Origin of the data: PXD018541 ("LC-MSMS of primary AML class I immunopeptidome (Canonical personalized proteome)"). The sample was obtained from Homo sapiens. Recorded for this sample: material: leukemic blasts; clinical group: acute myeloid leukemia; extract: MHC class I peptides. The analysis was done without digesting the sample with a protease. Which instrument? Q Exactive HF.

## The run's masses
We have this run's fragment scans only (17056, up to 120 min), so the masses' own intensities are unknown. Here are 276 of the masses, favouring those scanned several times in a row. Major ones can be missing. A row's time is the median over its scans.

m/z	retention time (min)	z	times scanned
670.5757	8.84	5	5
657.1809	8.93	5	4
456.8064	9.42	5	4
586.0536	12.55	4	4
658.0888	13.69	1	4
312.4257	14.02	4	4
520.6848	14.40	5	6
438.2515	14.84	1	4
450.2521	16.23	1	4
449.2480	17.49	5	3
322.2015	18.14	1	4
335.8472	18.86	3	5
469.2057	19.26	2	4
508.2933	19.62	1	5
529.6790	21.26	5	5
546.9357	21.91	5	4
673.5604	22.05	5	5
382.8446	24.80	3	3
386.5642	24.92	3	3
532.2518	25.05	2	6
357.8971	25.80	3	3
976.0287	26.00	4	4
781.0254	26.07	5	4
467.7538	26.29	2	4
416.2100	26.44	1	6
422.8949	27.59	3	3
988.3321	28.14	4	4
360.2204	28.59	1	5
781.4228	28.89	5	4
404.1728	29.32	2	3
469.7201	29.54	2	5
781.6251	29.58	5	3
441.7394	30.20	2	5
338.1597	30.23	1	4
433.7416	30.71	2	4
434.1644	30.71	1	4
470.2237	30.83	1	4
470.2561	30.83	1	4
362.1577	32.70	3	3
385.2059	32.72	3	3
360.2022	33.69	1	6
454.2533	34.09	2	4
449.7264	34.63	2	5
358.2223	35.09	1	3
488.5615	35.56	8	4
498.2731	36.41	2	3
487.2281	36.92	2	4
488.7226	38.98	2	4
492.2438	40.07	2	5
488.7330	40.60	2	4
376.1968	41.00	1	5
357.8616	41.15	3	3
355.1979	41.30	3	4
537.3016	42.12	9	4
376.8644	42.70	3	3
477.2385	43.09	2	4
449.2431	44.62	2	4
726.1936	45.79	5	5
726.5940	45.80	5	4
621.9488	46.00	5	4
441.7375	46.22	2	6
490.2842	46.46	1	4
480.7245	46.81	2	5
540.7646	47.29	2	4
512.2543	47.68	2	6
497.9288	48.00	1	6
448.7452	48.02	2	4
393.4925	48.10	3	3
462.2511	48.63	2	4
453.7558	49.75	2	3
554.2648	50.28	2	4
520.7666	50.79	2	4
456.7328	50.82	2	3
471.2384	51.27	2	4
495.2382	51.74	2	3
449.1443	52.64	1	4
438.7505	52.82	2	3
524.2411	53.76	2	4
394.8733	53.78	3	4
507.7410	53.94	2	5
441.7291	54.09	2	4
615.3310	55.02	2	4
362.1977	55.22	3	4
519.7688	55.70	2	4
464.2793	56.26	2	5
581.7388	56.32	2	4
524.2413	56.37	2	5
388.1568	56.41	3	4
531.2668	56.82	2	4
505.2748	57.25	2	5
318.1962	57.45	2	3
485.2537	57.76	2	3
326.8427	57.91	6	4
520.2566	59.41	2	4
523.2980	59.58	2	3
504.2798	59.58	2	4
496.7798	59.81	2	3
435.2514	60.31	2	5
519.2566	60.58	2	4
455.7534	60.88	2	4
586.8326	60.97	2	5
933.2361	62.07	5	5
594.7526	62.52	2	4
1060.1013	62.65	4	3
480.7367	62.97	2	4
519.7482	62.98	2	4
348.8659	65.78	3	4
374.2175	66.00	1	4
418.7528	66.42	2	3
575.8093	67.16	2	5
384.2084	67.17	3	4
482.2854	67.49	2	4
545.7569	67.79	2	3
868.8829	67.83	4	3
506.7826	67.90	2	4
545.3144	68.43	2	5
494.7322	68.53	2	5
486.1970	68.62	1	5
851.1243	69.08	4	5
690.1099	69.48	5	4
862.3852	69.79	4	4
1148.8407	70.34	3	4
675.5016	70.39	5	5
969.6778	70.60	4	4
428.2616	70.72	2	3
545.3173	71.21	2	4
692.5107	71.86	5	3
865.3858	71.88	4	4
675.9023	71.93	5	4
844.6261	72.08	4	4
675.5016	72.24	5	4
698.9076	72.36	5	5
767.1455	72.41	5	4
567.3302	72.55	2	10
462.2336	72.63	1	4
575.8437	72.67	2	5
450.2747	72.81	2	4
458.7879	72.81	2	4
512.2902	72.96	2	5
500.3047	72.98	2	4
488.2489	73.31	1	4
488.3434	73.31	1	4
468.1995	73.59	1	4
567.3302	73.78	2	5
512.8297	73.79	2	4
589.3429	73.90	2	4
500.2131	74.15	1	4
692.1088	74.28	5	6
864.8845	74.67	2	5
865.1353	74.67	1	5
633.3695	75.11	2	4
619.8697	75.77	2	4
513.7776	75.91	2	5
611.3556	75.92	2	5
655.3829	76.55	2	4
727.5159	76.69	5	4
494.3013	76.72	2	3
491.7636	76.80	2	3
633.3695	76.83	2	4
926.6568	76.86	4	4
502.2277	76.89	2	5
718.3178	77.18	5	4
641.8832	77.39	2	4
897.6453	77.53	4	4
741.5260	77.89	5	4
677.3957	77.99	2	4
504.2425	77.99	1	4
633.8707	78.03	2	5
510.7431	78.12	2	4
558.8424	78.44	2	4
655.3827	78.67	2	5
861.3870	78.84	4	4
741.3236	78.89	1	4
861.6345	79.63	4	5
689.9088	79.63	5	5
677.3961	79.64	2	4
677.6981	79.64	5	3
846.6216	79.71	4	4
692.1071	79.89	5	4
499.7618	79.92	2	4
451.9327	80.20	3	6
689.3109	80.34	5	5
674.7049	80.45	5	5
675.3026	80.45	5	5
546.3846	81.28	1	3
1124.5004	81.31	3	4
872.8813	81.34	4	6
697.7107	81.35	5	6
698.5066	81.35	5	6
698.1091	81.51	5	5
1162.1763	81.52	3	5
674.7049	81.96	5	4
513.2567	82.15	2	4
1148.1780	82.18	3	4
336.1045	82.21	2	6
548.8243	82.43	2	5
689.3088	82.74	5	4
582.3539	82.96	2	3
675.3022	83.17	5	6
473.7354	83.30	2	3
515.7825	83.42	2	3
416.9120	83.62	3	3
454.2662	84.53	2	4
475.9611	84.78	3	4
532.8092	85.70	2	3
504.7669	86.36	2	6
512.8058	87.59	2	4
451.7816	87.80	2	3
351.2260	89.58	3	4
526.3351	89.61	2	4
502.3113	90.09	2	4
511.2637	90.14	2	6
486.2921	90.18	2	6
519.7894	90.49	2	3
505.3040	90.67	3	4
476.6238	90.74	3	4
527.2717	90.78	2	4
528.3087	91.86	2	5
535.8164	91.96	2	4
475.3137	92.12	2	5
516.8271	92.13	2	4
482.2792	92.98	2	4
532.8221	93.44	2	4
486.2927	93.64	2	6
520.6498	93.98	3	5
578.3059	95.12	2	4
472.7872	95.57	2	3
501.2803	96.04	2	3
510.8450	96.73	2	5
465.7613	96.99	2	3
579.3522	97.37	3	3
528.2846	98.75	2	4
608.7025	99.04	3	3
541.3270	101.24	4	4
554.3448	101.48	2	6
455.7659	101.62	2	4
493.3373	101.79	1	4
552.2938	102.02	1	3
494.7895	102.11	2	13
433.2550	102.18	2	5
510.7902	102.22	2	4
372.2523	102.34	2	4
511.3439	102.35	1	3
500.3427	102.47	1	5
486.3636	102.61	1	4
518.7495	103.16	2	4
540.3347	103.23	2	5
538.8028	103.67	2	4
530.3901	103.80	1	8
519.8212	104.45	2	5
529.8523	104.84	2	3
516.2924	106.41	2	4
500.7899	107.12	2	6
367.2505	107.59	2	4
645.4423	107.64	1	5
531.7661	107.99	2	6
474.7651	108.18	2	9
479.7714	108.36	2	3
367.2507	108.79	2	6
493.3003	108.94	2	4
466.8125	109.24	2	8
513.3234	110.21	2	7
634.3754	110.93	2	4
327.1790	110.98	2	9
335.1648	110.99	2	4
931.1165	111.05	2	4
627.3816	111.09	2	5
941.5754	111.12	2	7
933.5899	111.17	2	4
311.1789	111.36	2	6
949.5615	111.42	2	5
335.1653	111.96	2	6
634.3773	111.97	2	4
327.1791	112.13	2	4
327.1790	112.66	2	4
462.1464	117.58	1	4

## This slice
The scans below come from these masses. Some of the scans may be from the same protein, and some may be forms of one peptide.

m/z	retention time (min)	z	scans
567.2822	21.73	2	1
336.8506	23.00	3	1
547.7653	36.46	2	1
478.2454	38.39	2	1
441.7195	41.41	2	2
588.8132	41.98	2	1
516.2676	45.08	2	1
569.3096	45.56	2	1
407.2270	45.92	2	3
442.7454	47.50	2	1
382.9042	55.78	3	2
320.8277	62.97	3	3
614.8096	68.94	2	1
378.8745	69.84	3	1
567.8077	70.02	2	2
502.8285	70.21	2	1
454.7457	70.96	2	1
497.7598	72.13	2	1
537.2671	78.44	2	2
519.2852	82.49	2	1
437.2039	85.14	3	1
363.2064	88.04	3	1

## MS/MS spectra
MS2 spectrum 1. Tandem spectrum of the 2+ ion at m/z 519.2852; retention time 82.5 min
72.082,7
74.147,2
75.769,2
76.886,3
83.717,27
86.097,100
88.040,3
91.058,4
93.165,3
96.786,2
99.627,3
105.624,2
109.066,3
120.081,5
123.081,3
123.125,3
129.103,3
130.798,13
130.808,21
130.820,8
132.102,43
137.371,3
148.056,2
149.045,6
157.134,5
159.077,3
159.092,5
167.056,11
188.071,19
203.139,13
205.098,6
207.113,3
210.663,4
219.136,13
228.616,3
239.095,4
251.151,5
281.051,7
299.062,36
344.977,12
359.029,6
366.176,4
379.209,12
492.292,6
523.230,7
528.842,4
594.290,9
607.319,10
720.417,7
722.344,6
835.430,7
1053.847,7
Annotated peaks:
* 86.097 = imm. L/I
* 88.040 = imm. D
* 132.102 = y1
* 203.139 = y2
* 366.176 = HLD internal
* 379.209 = b3
* 492.292 = b4
* 607.319 = b5
* 835.430 = b7
Hits:
#1 LQHLDLDAL | 98%
From: MHC class II transactivator (CIITA, P33076)

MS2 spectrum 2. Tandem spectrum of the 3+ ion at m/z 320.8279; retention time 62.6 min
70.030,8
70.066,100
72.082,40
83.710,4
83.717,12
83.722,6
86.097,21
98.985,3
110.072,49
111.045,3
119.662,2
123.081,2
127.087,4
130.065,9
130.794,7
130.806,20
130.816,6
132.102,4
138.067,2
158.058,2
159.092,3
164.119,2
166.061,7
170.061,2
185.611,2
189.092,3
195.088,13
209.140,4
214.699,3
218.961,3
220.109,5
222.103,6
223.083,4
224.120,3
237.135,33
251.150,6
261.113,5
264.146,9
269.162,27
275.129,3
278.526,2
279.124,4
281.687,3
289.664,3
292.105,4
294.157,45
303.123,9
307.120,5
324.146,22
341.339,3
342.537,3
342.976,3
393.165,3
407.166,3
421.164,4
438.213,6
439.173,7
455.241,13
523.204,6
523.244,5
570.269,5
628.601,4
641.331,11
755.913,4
Annotated peaks:
* 70.066 = imm. P
* 72.082 = imm. V
* 86.097 = imm. L/I
* 110.072 = imm. H
* 132.102 = y1
* 159.092 = imm. W
* 195.088 = HG internal
* 209.140 = a2
* 237.135 = b2
* 251.150 = y2-H2O
* 269.162 = y2
* 294.157 = b3
* 324.146 = WH internal
* 407.166 = HGPD internal
* 439.173 = DWH internal
* 455.241 = y3
* 570.269 = y4
Hits:
#1 VHGPDWHL | 99%
From: Neuroblast differentiation-associated protein AHNAK (AHNAK, Q09666)

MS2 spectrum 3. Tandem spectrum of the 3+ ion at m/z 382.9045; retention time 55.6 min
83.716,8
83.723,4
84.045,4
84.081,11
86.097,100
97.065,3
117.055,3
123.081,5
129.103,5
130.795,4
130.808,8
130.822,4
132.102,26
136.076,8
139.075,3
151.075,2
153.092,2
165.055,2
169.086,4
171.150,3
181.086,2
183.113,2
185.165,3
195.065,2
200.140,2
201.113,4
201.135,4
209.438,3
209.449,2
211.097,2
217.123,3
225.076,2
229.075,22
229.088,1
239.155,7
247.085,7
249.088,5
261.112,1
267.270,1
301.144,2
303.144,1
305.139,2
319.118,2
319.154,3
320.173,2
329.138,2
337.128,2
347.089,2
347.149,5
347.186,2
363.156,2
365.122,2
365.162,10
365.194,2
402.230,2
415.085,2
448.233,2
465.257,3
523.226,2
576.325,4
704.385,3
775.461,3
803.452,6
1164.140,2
Annotated peaks:
* 84.045 = imm. Q-NH3
* 84.081 = imm. K-NH3
* 86.097 = imm. L/I
* 132.102 = y1
* 136.076 = imm. Y
* 303.144 = b2-NH3
* 320.173 = b2
* 402.230 = b6 2+
* 448.233 = b3
* 576.325 = b4
* 704.385 = b5
* 775.461 = a6
* 803.452 = b6
Hits:
#1 YRQKQVVIL | 99%
From: Uridine-cytidine kinase 2 (UCK2, Q9BZX2)

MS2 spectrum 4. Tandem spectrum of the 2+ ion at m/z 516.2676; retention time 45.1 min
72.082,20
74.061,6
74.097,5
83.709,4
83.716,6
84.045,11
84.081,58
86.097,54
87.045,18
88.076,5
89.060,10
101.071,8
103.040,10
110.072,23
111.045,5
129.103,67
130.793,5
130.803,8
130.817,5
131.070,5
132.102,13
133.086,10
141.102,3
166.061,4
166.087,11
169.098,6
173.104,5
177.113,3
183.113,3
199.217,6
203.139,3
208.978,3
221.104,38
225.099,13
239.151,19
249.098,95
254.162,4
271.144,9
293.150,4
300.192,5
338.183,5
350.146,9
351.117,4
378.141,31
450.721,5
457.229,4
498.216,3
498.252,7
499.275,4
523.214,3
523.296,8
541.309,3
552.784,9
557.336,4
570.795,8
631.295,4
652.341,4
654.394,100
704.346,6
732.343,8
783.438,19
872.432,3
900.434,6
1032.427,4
Annotated peaks:
* 74.061 = imm. T
* 84.045 = a1
* 86.097 = imm. L/I
* 101.071 = imm. Q
* 110.072 = imm. H
* 132.102 = y1
* 141.102 = PA-CO internal
* 169.098 = PA internal
* 203.139 = y2
* 221.104 = a2
* 249.098 = b2
* 254.162 = PR internal
* 300.192 = y3
* 350.146 = a3
* 378.141 = b3
* 450.721 = b8 2+
* 523.296 = PRTPA internal
* 557.336 = y5
* 631.295 = b5
* 654.394 = y6
* 704.346 = a6
* 732.343 = b6
* 783.438 = y7
* 872.432 = a8
* 900.434 = b8
Hits:
#1 [-17.0265]-QHEPRTPAL | 99%
From: BBSome complex member BBS1 (BBS1, Q8NFJ9)

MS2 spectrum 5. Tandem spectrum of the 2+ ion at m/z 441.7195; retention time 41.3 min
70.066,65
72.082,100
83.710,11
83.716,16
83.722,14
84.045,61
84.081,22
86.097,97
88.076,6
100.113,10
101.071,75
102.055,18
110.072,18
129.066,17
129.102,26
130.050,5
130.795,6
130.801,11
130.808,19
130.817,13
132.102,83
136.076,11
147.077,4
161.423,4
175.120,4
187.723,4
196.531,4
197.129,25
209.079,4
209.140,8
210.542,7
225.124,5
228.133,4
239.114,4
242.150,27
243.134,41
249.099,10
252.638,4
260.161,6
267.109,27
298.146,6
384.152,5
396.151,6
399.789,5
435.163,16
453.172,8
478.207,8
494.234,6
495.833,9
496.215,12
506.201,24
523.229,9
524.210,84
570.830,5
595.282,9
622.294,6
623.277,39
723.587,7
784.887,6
Annotated peaks:
* 72.082 = imm. V
* 84.045 = imm. E-H2O
* 86.097 = imm. L/I
* 101.071 = imm. Q
* 102.055 = a1
* 110.072 = imm. H
* 129.066 = GA internal
* 132.102 = y1
* 228.133 = VQ internal
* 239.114 = a2
* 242.150 = y2-H2O
* 243.134 = y2-NH3
* 249.099 = b2-H2O
* 260.161 = y2
* 267.109 = b2
* 396.151 = b3
* 435.163 = b4-H2O
* 453.172 = b4
* 496.215 = a5
* 506.201 = b5-H2O
* 524.210 = b5
* 595.282 = a6
* 623.277 = b6
Hits:
#1 EHEGAVQL | 99%
From: Peripheral-type benzodiazepine receptor-associated protein 1 (TSPOAP1, O95153)

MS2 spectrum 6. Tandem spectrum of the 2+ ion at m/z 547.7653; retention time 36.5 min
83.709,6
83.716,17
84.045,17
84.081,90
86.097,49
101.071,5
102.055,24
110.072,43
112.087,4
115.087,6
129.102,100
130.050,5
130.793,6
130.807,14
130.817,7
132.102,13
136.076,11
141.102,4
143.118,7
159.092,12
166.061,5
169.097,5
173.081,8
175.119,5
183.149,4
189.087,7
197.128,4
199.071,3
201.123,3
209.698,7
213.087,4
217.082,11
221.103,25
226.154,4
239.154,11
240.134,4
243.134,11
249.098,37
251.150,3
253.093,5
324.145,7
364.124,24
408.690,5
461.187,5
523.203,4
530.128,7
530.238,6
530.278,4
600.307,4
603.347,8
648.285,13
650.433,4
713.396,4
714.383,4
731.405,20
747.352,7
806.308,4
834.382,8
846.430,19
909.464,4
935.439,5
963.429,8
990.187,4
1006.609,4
Annotated peaks:
* 84.045 = a1
* 86.097 = imm. L/I
* 101.071 = imm. Q
* 102.055 = imm. E
* 110.072 = imm. H
* 112.087 = imm. R-NH3
* 132.102 = y1
* 189.087 = SE-CO internal
* 199.071 = SE-H2O internal
* 217.082 = SE internal
* 221.103 = a2
* 243.134 = y2-H2O
* 249.098 = b2
* 253.093 = HD internal
* 364.124 = b3
* 408.690 = b7-H2O 2+
* 603.347 = y5
* 648.285 = b5
* 713.396 = y6-H2O
* 714.383 = y6-NH3
* 731.405 = y6
* 747.352 = b6
* 834.382 = b7
* 846.430 = y7
* 935.439 = a8
* 963.429 = b8
Hits:
#1 [-17.0265]-QHDQRVSEL | 99%
From: Centriolin (CNTRL, Q7Z7A1)

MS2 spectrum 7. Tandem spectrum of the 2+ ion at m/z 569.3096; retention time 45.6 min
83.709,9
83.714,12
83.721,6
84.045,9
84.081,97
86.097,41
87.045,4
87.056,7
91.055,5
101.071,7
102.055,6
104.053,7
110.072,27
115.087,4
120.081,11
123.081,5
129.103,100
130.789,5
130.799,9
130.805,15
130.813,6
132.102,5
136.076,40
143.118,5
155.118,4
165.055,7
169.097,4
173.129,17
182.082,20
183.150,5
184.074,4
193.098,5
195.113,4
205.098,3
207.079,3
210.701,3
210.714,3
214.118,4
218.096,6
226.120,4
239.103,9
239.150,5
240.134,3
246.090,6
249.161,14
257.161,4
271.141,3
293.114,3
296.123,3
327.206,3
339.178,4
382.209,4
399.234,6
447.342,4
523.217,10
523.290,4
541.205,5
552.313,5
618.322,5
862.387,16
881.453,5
Annotated peaks:
* 84.045 = imm. Q-NH3
* 84.081 = imm. K-NH3
* 86.097 = imm. L/I
* 87.056 = imm. N
* 101.071 = imm. Q
* 104.053 = imm. M
* 136.076 = imm. Y
* 182.082 = y1
* 239.103 = y2
* 239.150 = b2-H2O
* 240.134 = b2-NH3
* 246.090 = MGG internal
* 257.161 = b2
* 296.123 = y3
* 541.205 = y5
* 881.453 = y8
Hits:
#1 KQKLVNMGGY | 90%
From: Schlafen family member 11 (SLFN11, Q7Z7L1) (or a close relative)

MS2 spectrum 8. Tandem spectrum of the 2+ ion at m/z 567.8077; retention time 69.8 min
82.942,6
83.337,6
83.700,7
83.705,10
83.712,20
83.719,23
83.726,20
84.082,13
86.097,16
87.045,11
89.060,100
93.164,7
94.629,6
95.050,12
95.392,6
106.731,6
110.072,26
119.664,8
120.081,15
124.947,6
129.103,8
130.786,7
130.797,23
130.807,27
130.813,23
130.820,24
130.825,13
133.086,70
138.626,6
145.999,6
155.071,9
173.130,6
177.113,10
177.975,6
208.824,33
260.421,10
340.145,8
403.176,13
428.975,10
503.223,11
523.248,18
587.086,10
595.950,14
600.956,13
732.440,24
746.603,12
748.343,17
Annotated peaks:
* 86.097 = imm. L/I
* 120.081 = imm. F
* 403.176 = b3
* 732.440 = y6
* 748.343 = b6
Hits:
#1 MRDPTFVRL | 80%
#2 something else | 20%
From: Probable ATP-dependent RNA helicase DDX20 (DDX20, Q9UHI6), if the peptide is right

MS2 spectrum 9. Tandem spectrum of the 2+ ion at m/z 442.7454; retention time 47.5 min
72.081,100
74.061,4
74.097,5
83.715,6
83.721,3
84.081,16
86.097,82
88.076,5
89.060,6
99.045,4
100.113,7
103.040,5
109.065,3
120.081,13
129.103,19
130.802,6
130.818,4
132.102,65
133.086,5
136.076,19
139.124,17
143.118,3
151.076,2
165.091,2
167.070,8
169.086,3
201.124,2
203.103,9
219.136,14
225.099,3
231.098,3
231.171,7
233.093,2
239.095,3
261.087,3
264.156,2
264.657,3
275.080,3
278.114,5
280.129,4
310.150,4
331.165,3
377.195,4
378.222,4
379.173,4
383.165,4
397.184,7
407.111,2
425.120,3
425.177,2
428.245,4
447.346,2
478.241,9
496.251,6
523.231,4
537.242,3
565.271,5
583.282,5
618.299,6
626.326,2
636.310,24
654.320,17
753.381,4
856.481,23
Annotated peaks:
* 72.081 = imm. V
* 74.061 = imm. T
* 86.097 = imm. L/I
* 132.102 = y1
* 225.099 = HS internal
* 231.171 = y2
* 310.150 = b3
* 377.195 = b8 2+
* 379.173 = b4-H2O
* 397.184 = b4
* 478.241 = b5-H2O
* 496.251 = b5
* 565.271 = b6-H2O
* 583.282 = b6
* 626.326 = a7
* 636.310 = b7-H2O
* 654.320 = b7
* 753.381 = b8
Hits:
#1 ATHSVSAVL | 99%
From: Amyloid beta A4 precursor protein-binding family B member 1-interacting protein (APBB1IP, Q7Z5R6)

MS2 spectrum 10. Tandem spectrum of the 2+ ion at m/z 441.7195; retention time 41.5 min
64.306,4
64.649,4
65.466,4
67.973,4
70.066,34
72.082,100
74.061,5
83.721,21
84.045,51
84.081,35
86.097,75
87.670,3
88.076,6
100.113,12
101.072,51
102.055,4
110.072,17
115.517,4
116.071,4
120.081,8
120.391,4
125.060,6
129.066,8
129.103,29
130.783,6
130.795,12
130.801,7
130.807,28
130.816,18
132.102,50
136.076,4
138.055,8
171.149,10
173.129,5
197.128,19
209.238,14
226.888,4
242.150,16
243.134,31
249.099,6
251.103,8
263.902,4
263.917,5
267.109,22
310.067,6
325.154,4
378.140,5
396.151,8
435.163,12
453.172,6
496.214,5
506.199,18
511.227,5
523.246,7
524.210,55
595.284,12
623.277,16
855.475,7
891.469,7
Same precursor as scan 5 and at about the same time. The peaks in common include that scan's b2, b3, b4, b5, b6 and y1.
Annotated peaks:
* 72.082 = imm. V
* 84.045 = imm. E-H2O
* 86.097 = imm. L/I
* 101.072 = imm. Q
* 102.055 = a1
* 110.072 = imm. H
* 129.066 = GA internal
* 132.102 = y1
* 242.150 = y2-H2O
* 243.134 = y2-NH3
* 249.099 = b2-H2O
* 267.109 = b2
* 378.140 = b3-H2O
* 396.151 = b3
* 435.163 = b4-H2O
* 453.172 = b4
* 496.214 = a5
* 506.199 = b5-H2O
* 524.210 = b5
* 595.284 = a6
* 623.277 = b6
Hits:
#1 EHEGAVQL | 99%
From: Peripheral-type benzodiazepine receptor-associated protein 1 (TSPOAP1, O95153)

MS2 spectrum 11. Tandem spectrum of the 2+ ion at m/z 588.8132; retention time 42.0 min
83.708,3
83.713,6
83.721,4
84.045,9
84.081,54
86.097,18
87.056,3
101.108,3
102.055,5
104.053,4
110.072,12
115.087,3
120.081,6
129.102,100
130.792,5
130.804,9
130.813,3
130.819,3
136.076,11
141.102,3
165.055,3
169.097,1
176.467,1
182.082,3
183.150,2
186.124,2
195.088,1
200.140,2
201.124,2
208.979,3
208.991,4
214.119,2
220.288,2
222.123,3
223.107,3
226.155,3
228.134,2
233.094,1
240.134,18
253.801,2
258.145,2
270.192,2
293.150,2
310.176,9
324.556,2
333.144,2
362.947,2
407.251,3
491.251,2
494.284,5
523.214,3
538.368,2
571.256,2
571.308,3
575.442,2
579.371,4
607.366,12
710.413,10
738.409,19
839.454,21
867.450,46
Annotated peaks:
* 84.045 = imm. E-H2O
* 84.081 = imm. K-NH3
* 86.097 = imm. L/I
* 101.108 = imm. K
* 102.055 = imm. E
* 104.053 = imm. M
* 110.072 = imm. H
* 136.076 = imm. Y
* 182.082 = y1
* 270.192 = b2
* 293.150 = y2-NH3
* 310.176 = y2
* 407.251 = b3
* 494.284 = b4
* 579.371 = a5
* 607.366 = b5
* 710.413 = a6
* 738.409 = b6
* 839.454 = a7
* 867.450 = b7
Hits:
#1 RIHSLMEKY | 99%
From: Probable ATP-dependent RNA helicase DDX60 (DDX60, Q8IY21)

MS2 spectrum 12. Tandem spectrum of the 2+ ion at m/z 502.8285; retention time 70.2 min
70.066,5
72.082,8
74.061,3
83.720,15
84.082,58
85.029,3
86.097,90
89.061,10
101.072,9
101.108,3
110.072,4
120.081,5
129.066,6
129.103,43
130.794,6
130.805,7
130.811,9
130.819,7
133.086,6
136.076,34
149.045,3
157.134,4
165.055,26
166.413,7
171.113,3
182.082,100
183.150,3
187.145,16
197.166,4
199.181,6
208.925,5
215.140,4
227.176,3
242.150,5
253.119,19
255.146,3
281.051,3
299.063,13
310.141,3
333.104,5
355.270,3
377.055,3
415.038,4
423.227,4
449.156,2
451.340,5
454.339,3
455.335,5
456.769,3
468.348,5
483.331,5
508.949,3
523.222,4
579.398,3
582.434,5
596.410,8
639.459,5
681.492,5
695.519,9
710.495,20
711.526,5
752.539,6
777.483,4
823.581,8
Annotated peaks:
* 72.082 = imm. V
* 84.082 = imm. K-NH3
* 86.097 = imm. L/I
* 101.072 = GA-CO internal
* 101.108 = a1
* 129.066 = GA internal
* 136.076 = imm. Y
* 171.113 = IG internal
* 182.082 = y1
* 199.181 = LL-CO internal
* 227.176 = LL internal
* 242.150 = IGA internal
* 253.119 = y2
* 310.141 = y3
* 355.270 = KLL internal
* 423.227 = y4
* 451.340 = b4-H2O
* 454.339 = VKLL internal
* 582.434 = b5
* 695.519 = b6
* 752.539 = b7
* 777.483 = y7
* 823.581 = b8
Hits:
#1 KVKLLIGAY | 98%
From: M-phase phosphoprotein 8 (MPHOSPH8, Q99549)

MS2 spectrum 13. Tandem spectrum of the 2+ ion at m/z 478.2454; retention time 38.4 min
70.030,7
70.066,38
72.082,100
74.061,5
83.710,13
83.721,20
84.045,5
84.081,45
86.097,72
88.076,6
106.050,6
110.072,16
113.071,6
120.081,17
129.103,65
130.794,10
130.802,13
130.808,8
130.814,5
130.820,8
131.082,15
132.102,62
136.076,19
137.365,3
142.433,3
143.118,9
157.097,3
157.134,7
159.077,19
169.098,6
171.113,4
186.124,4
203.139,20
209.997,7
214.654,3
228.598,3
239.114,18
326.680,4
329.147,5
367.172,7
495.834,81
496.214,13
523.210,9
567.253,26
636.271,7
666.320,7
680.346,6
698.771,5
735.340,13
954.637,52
Annotated peaks:
* 72.082 = imm. V
* 74.061 = a1
* 84.045 = imm. E-H2O
* 86.097 = imm. L/I
* 110.072 = imm. H
* 132.102 = y1
* 203.139 = y2
* 239.114 = b2
* 329.147 = QEA internal
* 367.172 = b3
* 496.214 = b4
* 567.253 = b5
* 666.320 = b6
* 735.340 = b7-H2O
Hits:
#1 THQEAVSAL | 99%
From: Protein scribble homolog (SCRIB, Q14160)

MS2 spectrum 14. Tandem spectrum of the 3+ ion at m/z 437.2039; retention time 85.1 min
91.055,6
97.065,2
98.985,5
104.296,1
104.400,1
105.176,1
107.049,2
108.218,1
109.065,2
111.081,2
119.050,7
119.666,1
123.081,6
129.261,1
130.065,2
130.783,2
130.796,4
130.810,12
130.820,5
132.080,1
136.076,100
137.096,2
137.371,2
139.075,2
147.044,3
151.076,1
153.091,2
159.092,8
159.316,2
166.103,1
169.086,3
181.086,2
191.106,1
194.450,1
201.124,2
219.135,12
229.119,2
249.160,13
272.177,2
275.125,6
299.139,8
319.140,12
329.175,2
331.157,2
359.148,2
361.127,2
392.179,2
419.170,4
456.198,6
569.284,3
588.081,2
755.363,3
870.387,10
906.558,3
Annotated peaks:
* 136.076 = imm. Y
* 159.092 = imm. W
* 201.124 = LD-CO internal
* 229.119 = LD internal
* 275.125 = HH internal
* 299.139 = a2
* 319.140 = y2
* 392.179 = YLD internal
* 456.198 = y3
* 569.284 = y4
* 755.363 = y5
* 870.387 = y6
Hits:
#1 YYLDWIHHY | 99%
From: Tryptase beta-2 (TPSB2, P20231) (or a close relative)

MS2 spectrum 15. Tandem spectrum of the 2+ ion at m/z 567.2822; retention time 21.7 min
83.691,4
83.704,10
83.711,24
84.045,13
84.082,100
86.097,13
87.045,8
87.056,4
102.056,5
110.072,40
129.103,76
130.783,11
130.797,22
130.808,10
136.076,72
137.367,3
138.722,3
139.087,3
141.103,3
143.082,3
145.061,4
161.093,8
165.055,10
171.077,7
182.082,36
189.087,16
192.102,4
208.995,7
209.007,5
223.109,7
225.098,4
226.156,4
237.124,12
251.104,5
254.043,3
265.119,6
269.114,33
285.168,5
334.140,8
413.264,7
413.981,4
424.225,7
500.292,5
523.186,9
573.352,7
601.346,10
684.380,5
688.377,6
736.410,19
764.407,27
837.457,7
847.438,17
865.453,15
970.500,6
Annotated peaks:
* 84.045 = imm. Q-NH3
* 84.082 = imm. K-NH3
* 136.076 = imm. Y
* 182.082 = y1
* 251.104 = y2-H2O
* 269.114 = y2
* 285.168 = b2
* 413.264 = b3
* 424.225 = b7-H2O 2+
* 500.292 = b4
* 573.352 = a5
* 601.346 = b5
* 736.410 = a6
* 764.407 = b6
* 837.457 = a7
* 847.438 = b7-H2O
* 865.453 = b7
Hits:
#1 RQKSTYTSY | 99%
From: Hepatocyte growth factor-regulated tyrosine kinase substrate (HGS, O14964)

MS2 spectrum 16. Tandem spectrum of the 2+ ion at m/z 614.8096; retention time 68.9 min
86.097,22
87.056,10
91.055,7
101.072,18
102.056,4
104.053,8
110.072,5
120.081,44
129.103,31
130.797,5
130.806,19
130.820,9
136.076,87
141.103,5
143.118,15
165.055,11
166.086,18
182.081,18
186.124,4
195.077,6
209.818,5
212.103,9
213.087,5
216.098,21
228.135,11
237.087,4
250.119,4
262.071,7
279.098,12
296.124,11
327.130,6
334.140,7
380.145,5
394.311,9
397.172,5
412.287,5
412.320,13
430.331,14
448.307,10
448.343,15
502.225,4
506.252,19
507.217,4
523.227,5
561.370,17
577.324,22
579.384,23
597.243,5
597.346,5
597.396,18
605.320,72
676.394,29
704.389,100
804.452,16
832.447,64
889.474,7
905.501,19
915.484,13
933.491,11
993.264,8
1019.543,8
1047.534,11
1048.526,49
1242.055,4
Annotated peaks:
* 87.056 = imm. N
* 101.072 = imm. Q
* 136.076 = imm. Y
* 182.081 = y1
* 216.098 = TN internal
* 228.135 = VQ internal
* 279.098 = y2-NH3
* 296.124 = y2
* 380.145 = y3-NH3
* 397.172 = y3
* 506.252 = b3
* 507.217 = y4-H2O
* 577.324 = a4
* 605.320 = b4
* 676.394 = a5
* 704.389 = b5
* 804.452 = a6
* 832.447 = b6
* 905.501 = a7
* 915.484 = b7-H2O
* 933.491 = b7
* 1019.543 = a8
* 1047.534 = b8
Hits:
#1 RWYVVQTNY | 99%
From: Acid ceramidase (ASAH1, Q13510)

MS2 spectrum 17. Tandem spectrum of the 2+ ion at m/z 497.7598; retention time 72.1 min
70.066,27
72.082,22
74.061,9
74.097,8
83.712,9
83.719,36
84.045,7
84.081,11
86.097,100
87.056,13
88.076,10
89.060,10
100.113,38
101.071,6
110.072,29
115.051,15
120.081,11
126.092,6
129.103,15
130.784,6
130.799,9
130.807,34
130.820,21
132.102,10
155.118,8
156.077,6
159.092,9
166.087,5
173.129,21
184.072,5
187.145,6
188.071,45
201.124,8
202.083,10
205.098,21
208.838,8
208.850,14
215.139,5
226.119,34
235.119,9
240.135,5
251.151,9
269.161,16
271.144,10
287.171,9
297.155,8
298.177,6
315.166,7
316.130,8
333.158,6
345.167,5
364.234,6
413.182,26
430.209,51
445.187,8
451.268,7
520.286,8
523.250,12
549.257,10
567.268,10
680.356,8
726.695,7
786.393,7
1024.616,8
Annotated peaks:
* 70.066 = imm. P
* 84.045 = imm. Q-NH3
* 86.097 = imm. L/I
* 87.056 = a2
* 101.071 = imm. Q
* 110.072 = imm. H
* 115.051 = b2
* 159.092 = imm. W
* 184.072 = b3-H2O
* 202.083 = b3
* 205.098 = y1
* 287.171 = a4
* 297.155 = b4-H2O
* 315.166 = b4
* 316.130 = y2-NH3
* 333.158 = y2
* 364.234 = LIH internal
* 413.182 = y3-NH3
* 430.209 = y3
* 451.268 = SLIH internal
* 549.257 = y4-H2O
* 567.268 = y4
* 680.356 = y5
Hits:
#1 GGSLIHPQW | 99%
From: Tryptase beta-2 (TPSB2, P20231) (or a close relative)

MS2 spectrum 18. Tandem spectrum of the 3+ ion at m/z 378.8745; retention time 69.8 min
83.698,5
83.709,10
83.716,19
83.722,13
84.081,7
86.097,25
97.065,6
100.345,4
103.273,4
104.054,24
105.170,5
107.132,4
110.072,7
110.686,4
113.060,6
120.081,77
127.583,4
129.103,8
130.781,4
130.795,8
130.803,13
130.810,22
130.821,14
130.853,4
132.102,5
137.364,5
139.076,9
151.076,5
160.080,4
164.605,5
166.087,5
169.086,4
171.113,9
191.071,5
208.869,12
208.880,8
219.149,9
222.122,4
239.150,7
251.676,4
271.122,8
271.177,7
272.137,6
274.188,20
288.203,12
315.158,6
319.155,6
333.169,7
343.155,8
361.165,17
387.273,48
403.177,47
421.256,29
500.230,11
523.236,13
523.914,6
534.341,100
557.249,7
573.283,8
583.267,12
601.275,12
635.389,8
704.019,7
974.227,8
Annotated peaks:
* 86.097 = imm. L/I
* 104.054 = imm. M
* 120.081 = imm. F
* 132.102 = y1
* 271.122 = b2-NH3
* 271.177 = y2-NH3
* 272.137 = RD internal
* 288.203 = y2
* 387.273 = y3
* 403.177 = b3
* 500.230 = b4
* 534.341 = y4
* 573.283 = a5
* 583.267 = b5-H2O
* 601.275 = b5
* 635.389 = y5
Hits:
#1 MRDPTFVRL | 99%
From: Probable ATP-dependent RNA helicase DDX20 (DDX20, Q9UHI6)

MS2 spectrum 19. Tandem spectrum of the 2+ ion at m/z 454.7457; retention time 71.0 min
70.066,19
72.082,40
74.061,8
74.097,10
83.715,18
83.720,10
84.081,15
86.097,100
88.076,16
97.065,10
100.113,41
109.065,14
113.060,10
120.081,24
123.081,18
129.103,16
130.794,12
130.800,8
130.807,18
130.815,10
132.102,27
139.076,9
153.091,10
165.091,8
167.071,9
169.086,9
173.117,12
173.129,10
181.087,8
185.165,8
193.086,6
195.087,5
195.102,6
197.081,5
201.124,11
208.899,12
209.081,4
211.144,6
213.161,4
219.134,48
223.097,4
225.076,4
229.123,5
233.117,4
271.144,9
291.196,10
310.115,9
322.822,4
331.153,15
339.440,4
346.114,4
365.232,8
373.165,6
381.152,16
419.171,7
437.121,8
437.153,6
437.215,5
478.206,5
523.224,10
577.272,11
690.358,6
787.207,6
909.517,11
Annotated peaks:
* 70.066 = imm. P
* 72.082 = imm. V
* 86.097 = imm. L/I
* 132.102 = y1
* 195.087 = b2
* 201.124 = y2-H2O
* 219.134 = y2
* 310.115 = b3
* 381.152 = b4
* 478.206 = b5
* 577.272 = b6
* 690.358 = b7
Hits:
#1 GHDAPVLSL | 99%
From: WD repeat and HMG-box DNA-binding protein 1 (WDHD1, O75717)

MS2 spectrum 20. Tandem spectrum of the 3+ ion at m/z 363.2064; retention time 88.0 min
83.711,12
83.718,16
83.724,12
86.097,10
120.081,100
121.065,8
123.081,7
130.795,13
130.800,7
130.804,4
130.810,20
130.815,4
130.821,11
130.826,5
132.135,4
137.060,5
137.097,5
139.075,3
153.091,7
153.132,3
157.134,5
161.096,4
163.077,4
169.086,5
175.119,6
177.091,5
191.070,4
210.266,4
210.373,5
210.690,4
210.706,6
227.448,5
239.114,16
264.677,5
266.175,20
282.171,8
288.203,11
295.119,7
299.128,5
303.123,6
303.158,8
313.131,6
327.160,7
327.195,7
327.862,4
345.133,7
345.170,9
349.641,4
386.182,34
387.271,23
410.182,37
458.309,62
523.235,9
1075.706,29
Annotated peaks:
* 86.097 = imm. L/I
* 120.081 = imm. F
* 239.114 = b2
* 386.182 = b3
* 387.271 = y3
* 458.309 = y4
Hits:
#1 THFPFAIRV | 98%
From: HEAT repeat-containing protein 1 (HEATR1, Q9H583)

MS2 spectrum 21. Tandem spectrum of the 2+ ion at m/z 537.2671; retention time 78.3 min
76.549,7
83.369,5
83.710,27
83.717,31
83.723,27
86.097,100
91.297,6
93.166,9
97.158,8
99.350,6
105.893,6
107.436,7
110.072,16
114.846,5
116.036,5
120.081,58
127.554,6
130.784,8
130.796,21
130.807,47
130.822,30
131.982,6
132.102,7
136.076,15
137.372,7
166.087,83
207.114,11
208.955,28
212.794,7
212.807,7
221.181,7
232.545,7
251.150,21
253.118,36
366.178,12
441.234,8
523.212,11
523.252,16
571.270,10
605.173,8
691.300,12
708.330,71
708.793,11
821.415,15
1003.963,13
Annotated peaks:
* 86.097 = imm. L/I
* 110.072 = imm. H
* 120.081 = imm. F
* 166.087 = y1
* 251.150 = b2
* 253.118 = y2
* 366.178 = b3
* 691.300 = b6-NH3
* 708.330 = b6
* 821.415 = b7
Hits:
#1 IHDLDNISF | 99%
From: Proteasome subunit beta type-2 (PSMB2, P49721)

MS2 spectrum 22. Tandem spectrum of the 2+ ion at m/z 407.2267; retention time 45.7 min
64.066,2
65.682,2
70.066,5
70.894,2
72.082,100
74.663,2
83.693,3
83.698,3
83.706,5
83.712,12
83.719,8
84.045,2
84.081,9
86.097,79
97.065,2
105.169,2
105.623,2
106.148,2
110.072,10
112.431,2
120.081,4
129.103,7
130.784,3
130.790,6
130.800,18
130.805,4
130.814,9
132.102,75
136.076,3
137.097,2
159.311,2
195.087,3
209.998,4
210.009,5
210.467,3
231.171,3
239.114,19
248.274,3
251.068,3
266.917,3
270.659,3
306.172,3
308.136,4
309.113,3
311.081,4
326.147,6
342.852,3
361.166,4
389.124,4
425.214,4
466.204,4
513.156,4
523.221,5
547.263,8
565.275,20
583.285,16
Relative to scan 9, this peptide measures about 71.04 Da lighter. The peaks in common include that scan's y1 and y2. Moved by the same mass: that scan's b3 to 239.114 (b2 here), b4 to 326.147 (b3 here), b5 to 425.214 (b4 here), b7 to 583.285 (b6 here).
Annotated peaks:
* 72.082 = imm. V
* 86.097 = imm. L/I
* 110.072 = imm. H
* 132.102 = y1
* 231.171 = y2
* 239.114 = b2
* 308.136 = b3-H2O
* 326.147 = b3
* 425.214 = b4
* 565.275 = b6-H2O
* 583.285 = b6
Hits:
#1 THSVSAVL | 99%
From: Amyloid beta A4 precursor protein-binding family B member 1-interacting protein (APBB1IP, Q7Z5R6)

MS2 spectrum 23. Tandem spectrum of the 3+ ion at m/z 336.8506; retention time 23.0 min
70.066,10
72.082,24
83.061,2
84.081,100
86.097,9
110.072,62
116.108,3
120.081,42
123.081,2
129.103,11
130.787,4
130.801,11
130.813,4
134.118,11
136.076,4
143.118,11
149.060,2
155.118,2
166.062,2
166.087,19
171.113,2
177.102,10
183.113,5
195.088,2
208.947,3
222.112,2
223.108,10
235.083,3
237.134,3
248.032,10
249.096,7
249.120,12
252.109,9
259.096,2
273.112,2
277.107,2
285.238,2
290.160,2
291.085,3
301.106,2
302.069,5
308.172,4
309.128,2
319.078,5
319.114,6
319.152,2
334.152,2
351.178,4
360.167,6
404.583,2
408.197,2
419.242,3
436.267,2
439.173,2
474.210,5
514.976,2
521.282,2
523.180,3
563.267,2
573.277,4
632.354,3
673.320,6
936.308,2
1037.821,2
Annotated peaks:
* 72.082 = imm. V
* 84.081 = imm. K-NH3
* 110.072 = imm. H
* 120.081 = imm. F
* 166.087 = y1
* 183.113 = b2-NH3
* 223.108 = y2
* 308.172 = AVH internal
* 309.128 = NHG internal
* 351.178 = HVN internal
* 360.167 = y3
* 408.197 = VNHG internal
* 419.242 = b4-NH3
* 436.267 = b4
* 474.210 = y4
* 573.277 = y5
* 632.354 = b6-NH3
Hits:
#1 KAVHVNHGF | 99%
From: Receptor-type tyrosine-protein kinase FLT3 (FLT3, P36888)

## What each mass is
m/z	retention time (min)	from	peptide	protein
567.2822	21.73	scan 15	RQKSTYTSY	HGS
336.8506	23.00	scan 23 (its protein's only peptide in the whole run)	KAVHVNHGF	FLT3 (rests on one peptide)
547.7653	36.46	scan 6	[-17.0265]-QHDQRVSEL	CNTRL
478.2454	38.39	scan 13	THQEAVSAL	SCRIB
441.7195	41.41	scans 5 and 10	EHEGAVQL	TSPOAP1
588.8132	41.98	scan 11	RIHSLMEKY	DDX60
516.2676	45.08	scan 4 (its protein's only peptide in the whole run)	[-17.0265]-QHEPRTPAL	BBS1 (rests on one peptide)
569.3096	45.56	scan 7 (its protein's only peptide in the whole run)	KQKLVNMGGY	SLFN11 (or a close relative) (rests on one peptide)
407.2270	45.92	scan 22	THSVSAVL	APBB1IP
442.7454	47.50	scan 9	ATHSVSAVL	APBB1IP
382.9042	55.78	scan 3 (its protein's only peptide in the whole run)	YRQKQVVIL	UCK2 (rests on one peptide)
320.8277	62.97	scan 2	VHGPDWHL	AHNAK
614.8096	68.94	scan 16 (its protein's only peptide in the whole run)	RWYVVQTNY	ASAH1 (rests on one peptide)
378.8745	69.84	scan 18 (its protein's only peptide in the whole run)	MRDPTFVRL	DDX20 (rests on one peptide)
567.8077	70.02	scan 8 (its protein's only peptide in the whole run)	MRDPTFVRL (uncertain)	DDX20, if the peptide is right (rests on one peptide)
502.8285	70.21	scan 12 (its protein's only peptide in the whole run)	KVKLLIGAY	MPHOSPH8 (rests on one peptide)
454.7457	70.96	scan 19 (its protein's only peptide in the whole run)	GHDAPVLSL	WDHD1 (rests on one peptide)
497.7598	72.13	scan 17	GGSLIHPQW	TPSB2 (or a close relative)
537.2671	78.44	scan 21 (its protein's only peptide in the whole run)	IHDLDNISF	PSMB2 (rests on one peptide)
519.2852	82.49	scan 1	LQHLDLDAL	CIITA
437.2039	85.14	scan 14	YYLDWIHHY	TPSB2 (or a close relative)
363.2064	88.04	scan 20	THFPFAIRV	HEATR1

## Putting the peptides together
- Scans 9 and 22: 2 peptides of Amyloid beta A4 precursor protein-binding family B member 1-interacting protein (APBB1IP, Q7Z5R6). These scans cover residues 472-480 of its 666 residues.
- Scans 14 and 17: 2 peptides of Tryptase beta-2 (TPSB2, P20231). These scans cover residues 60-68 and 262-270 of its 275 residues. Each could also come from a close relative.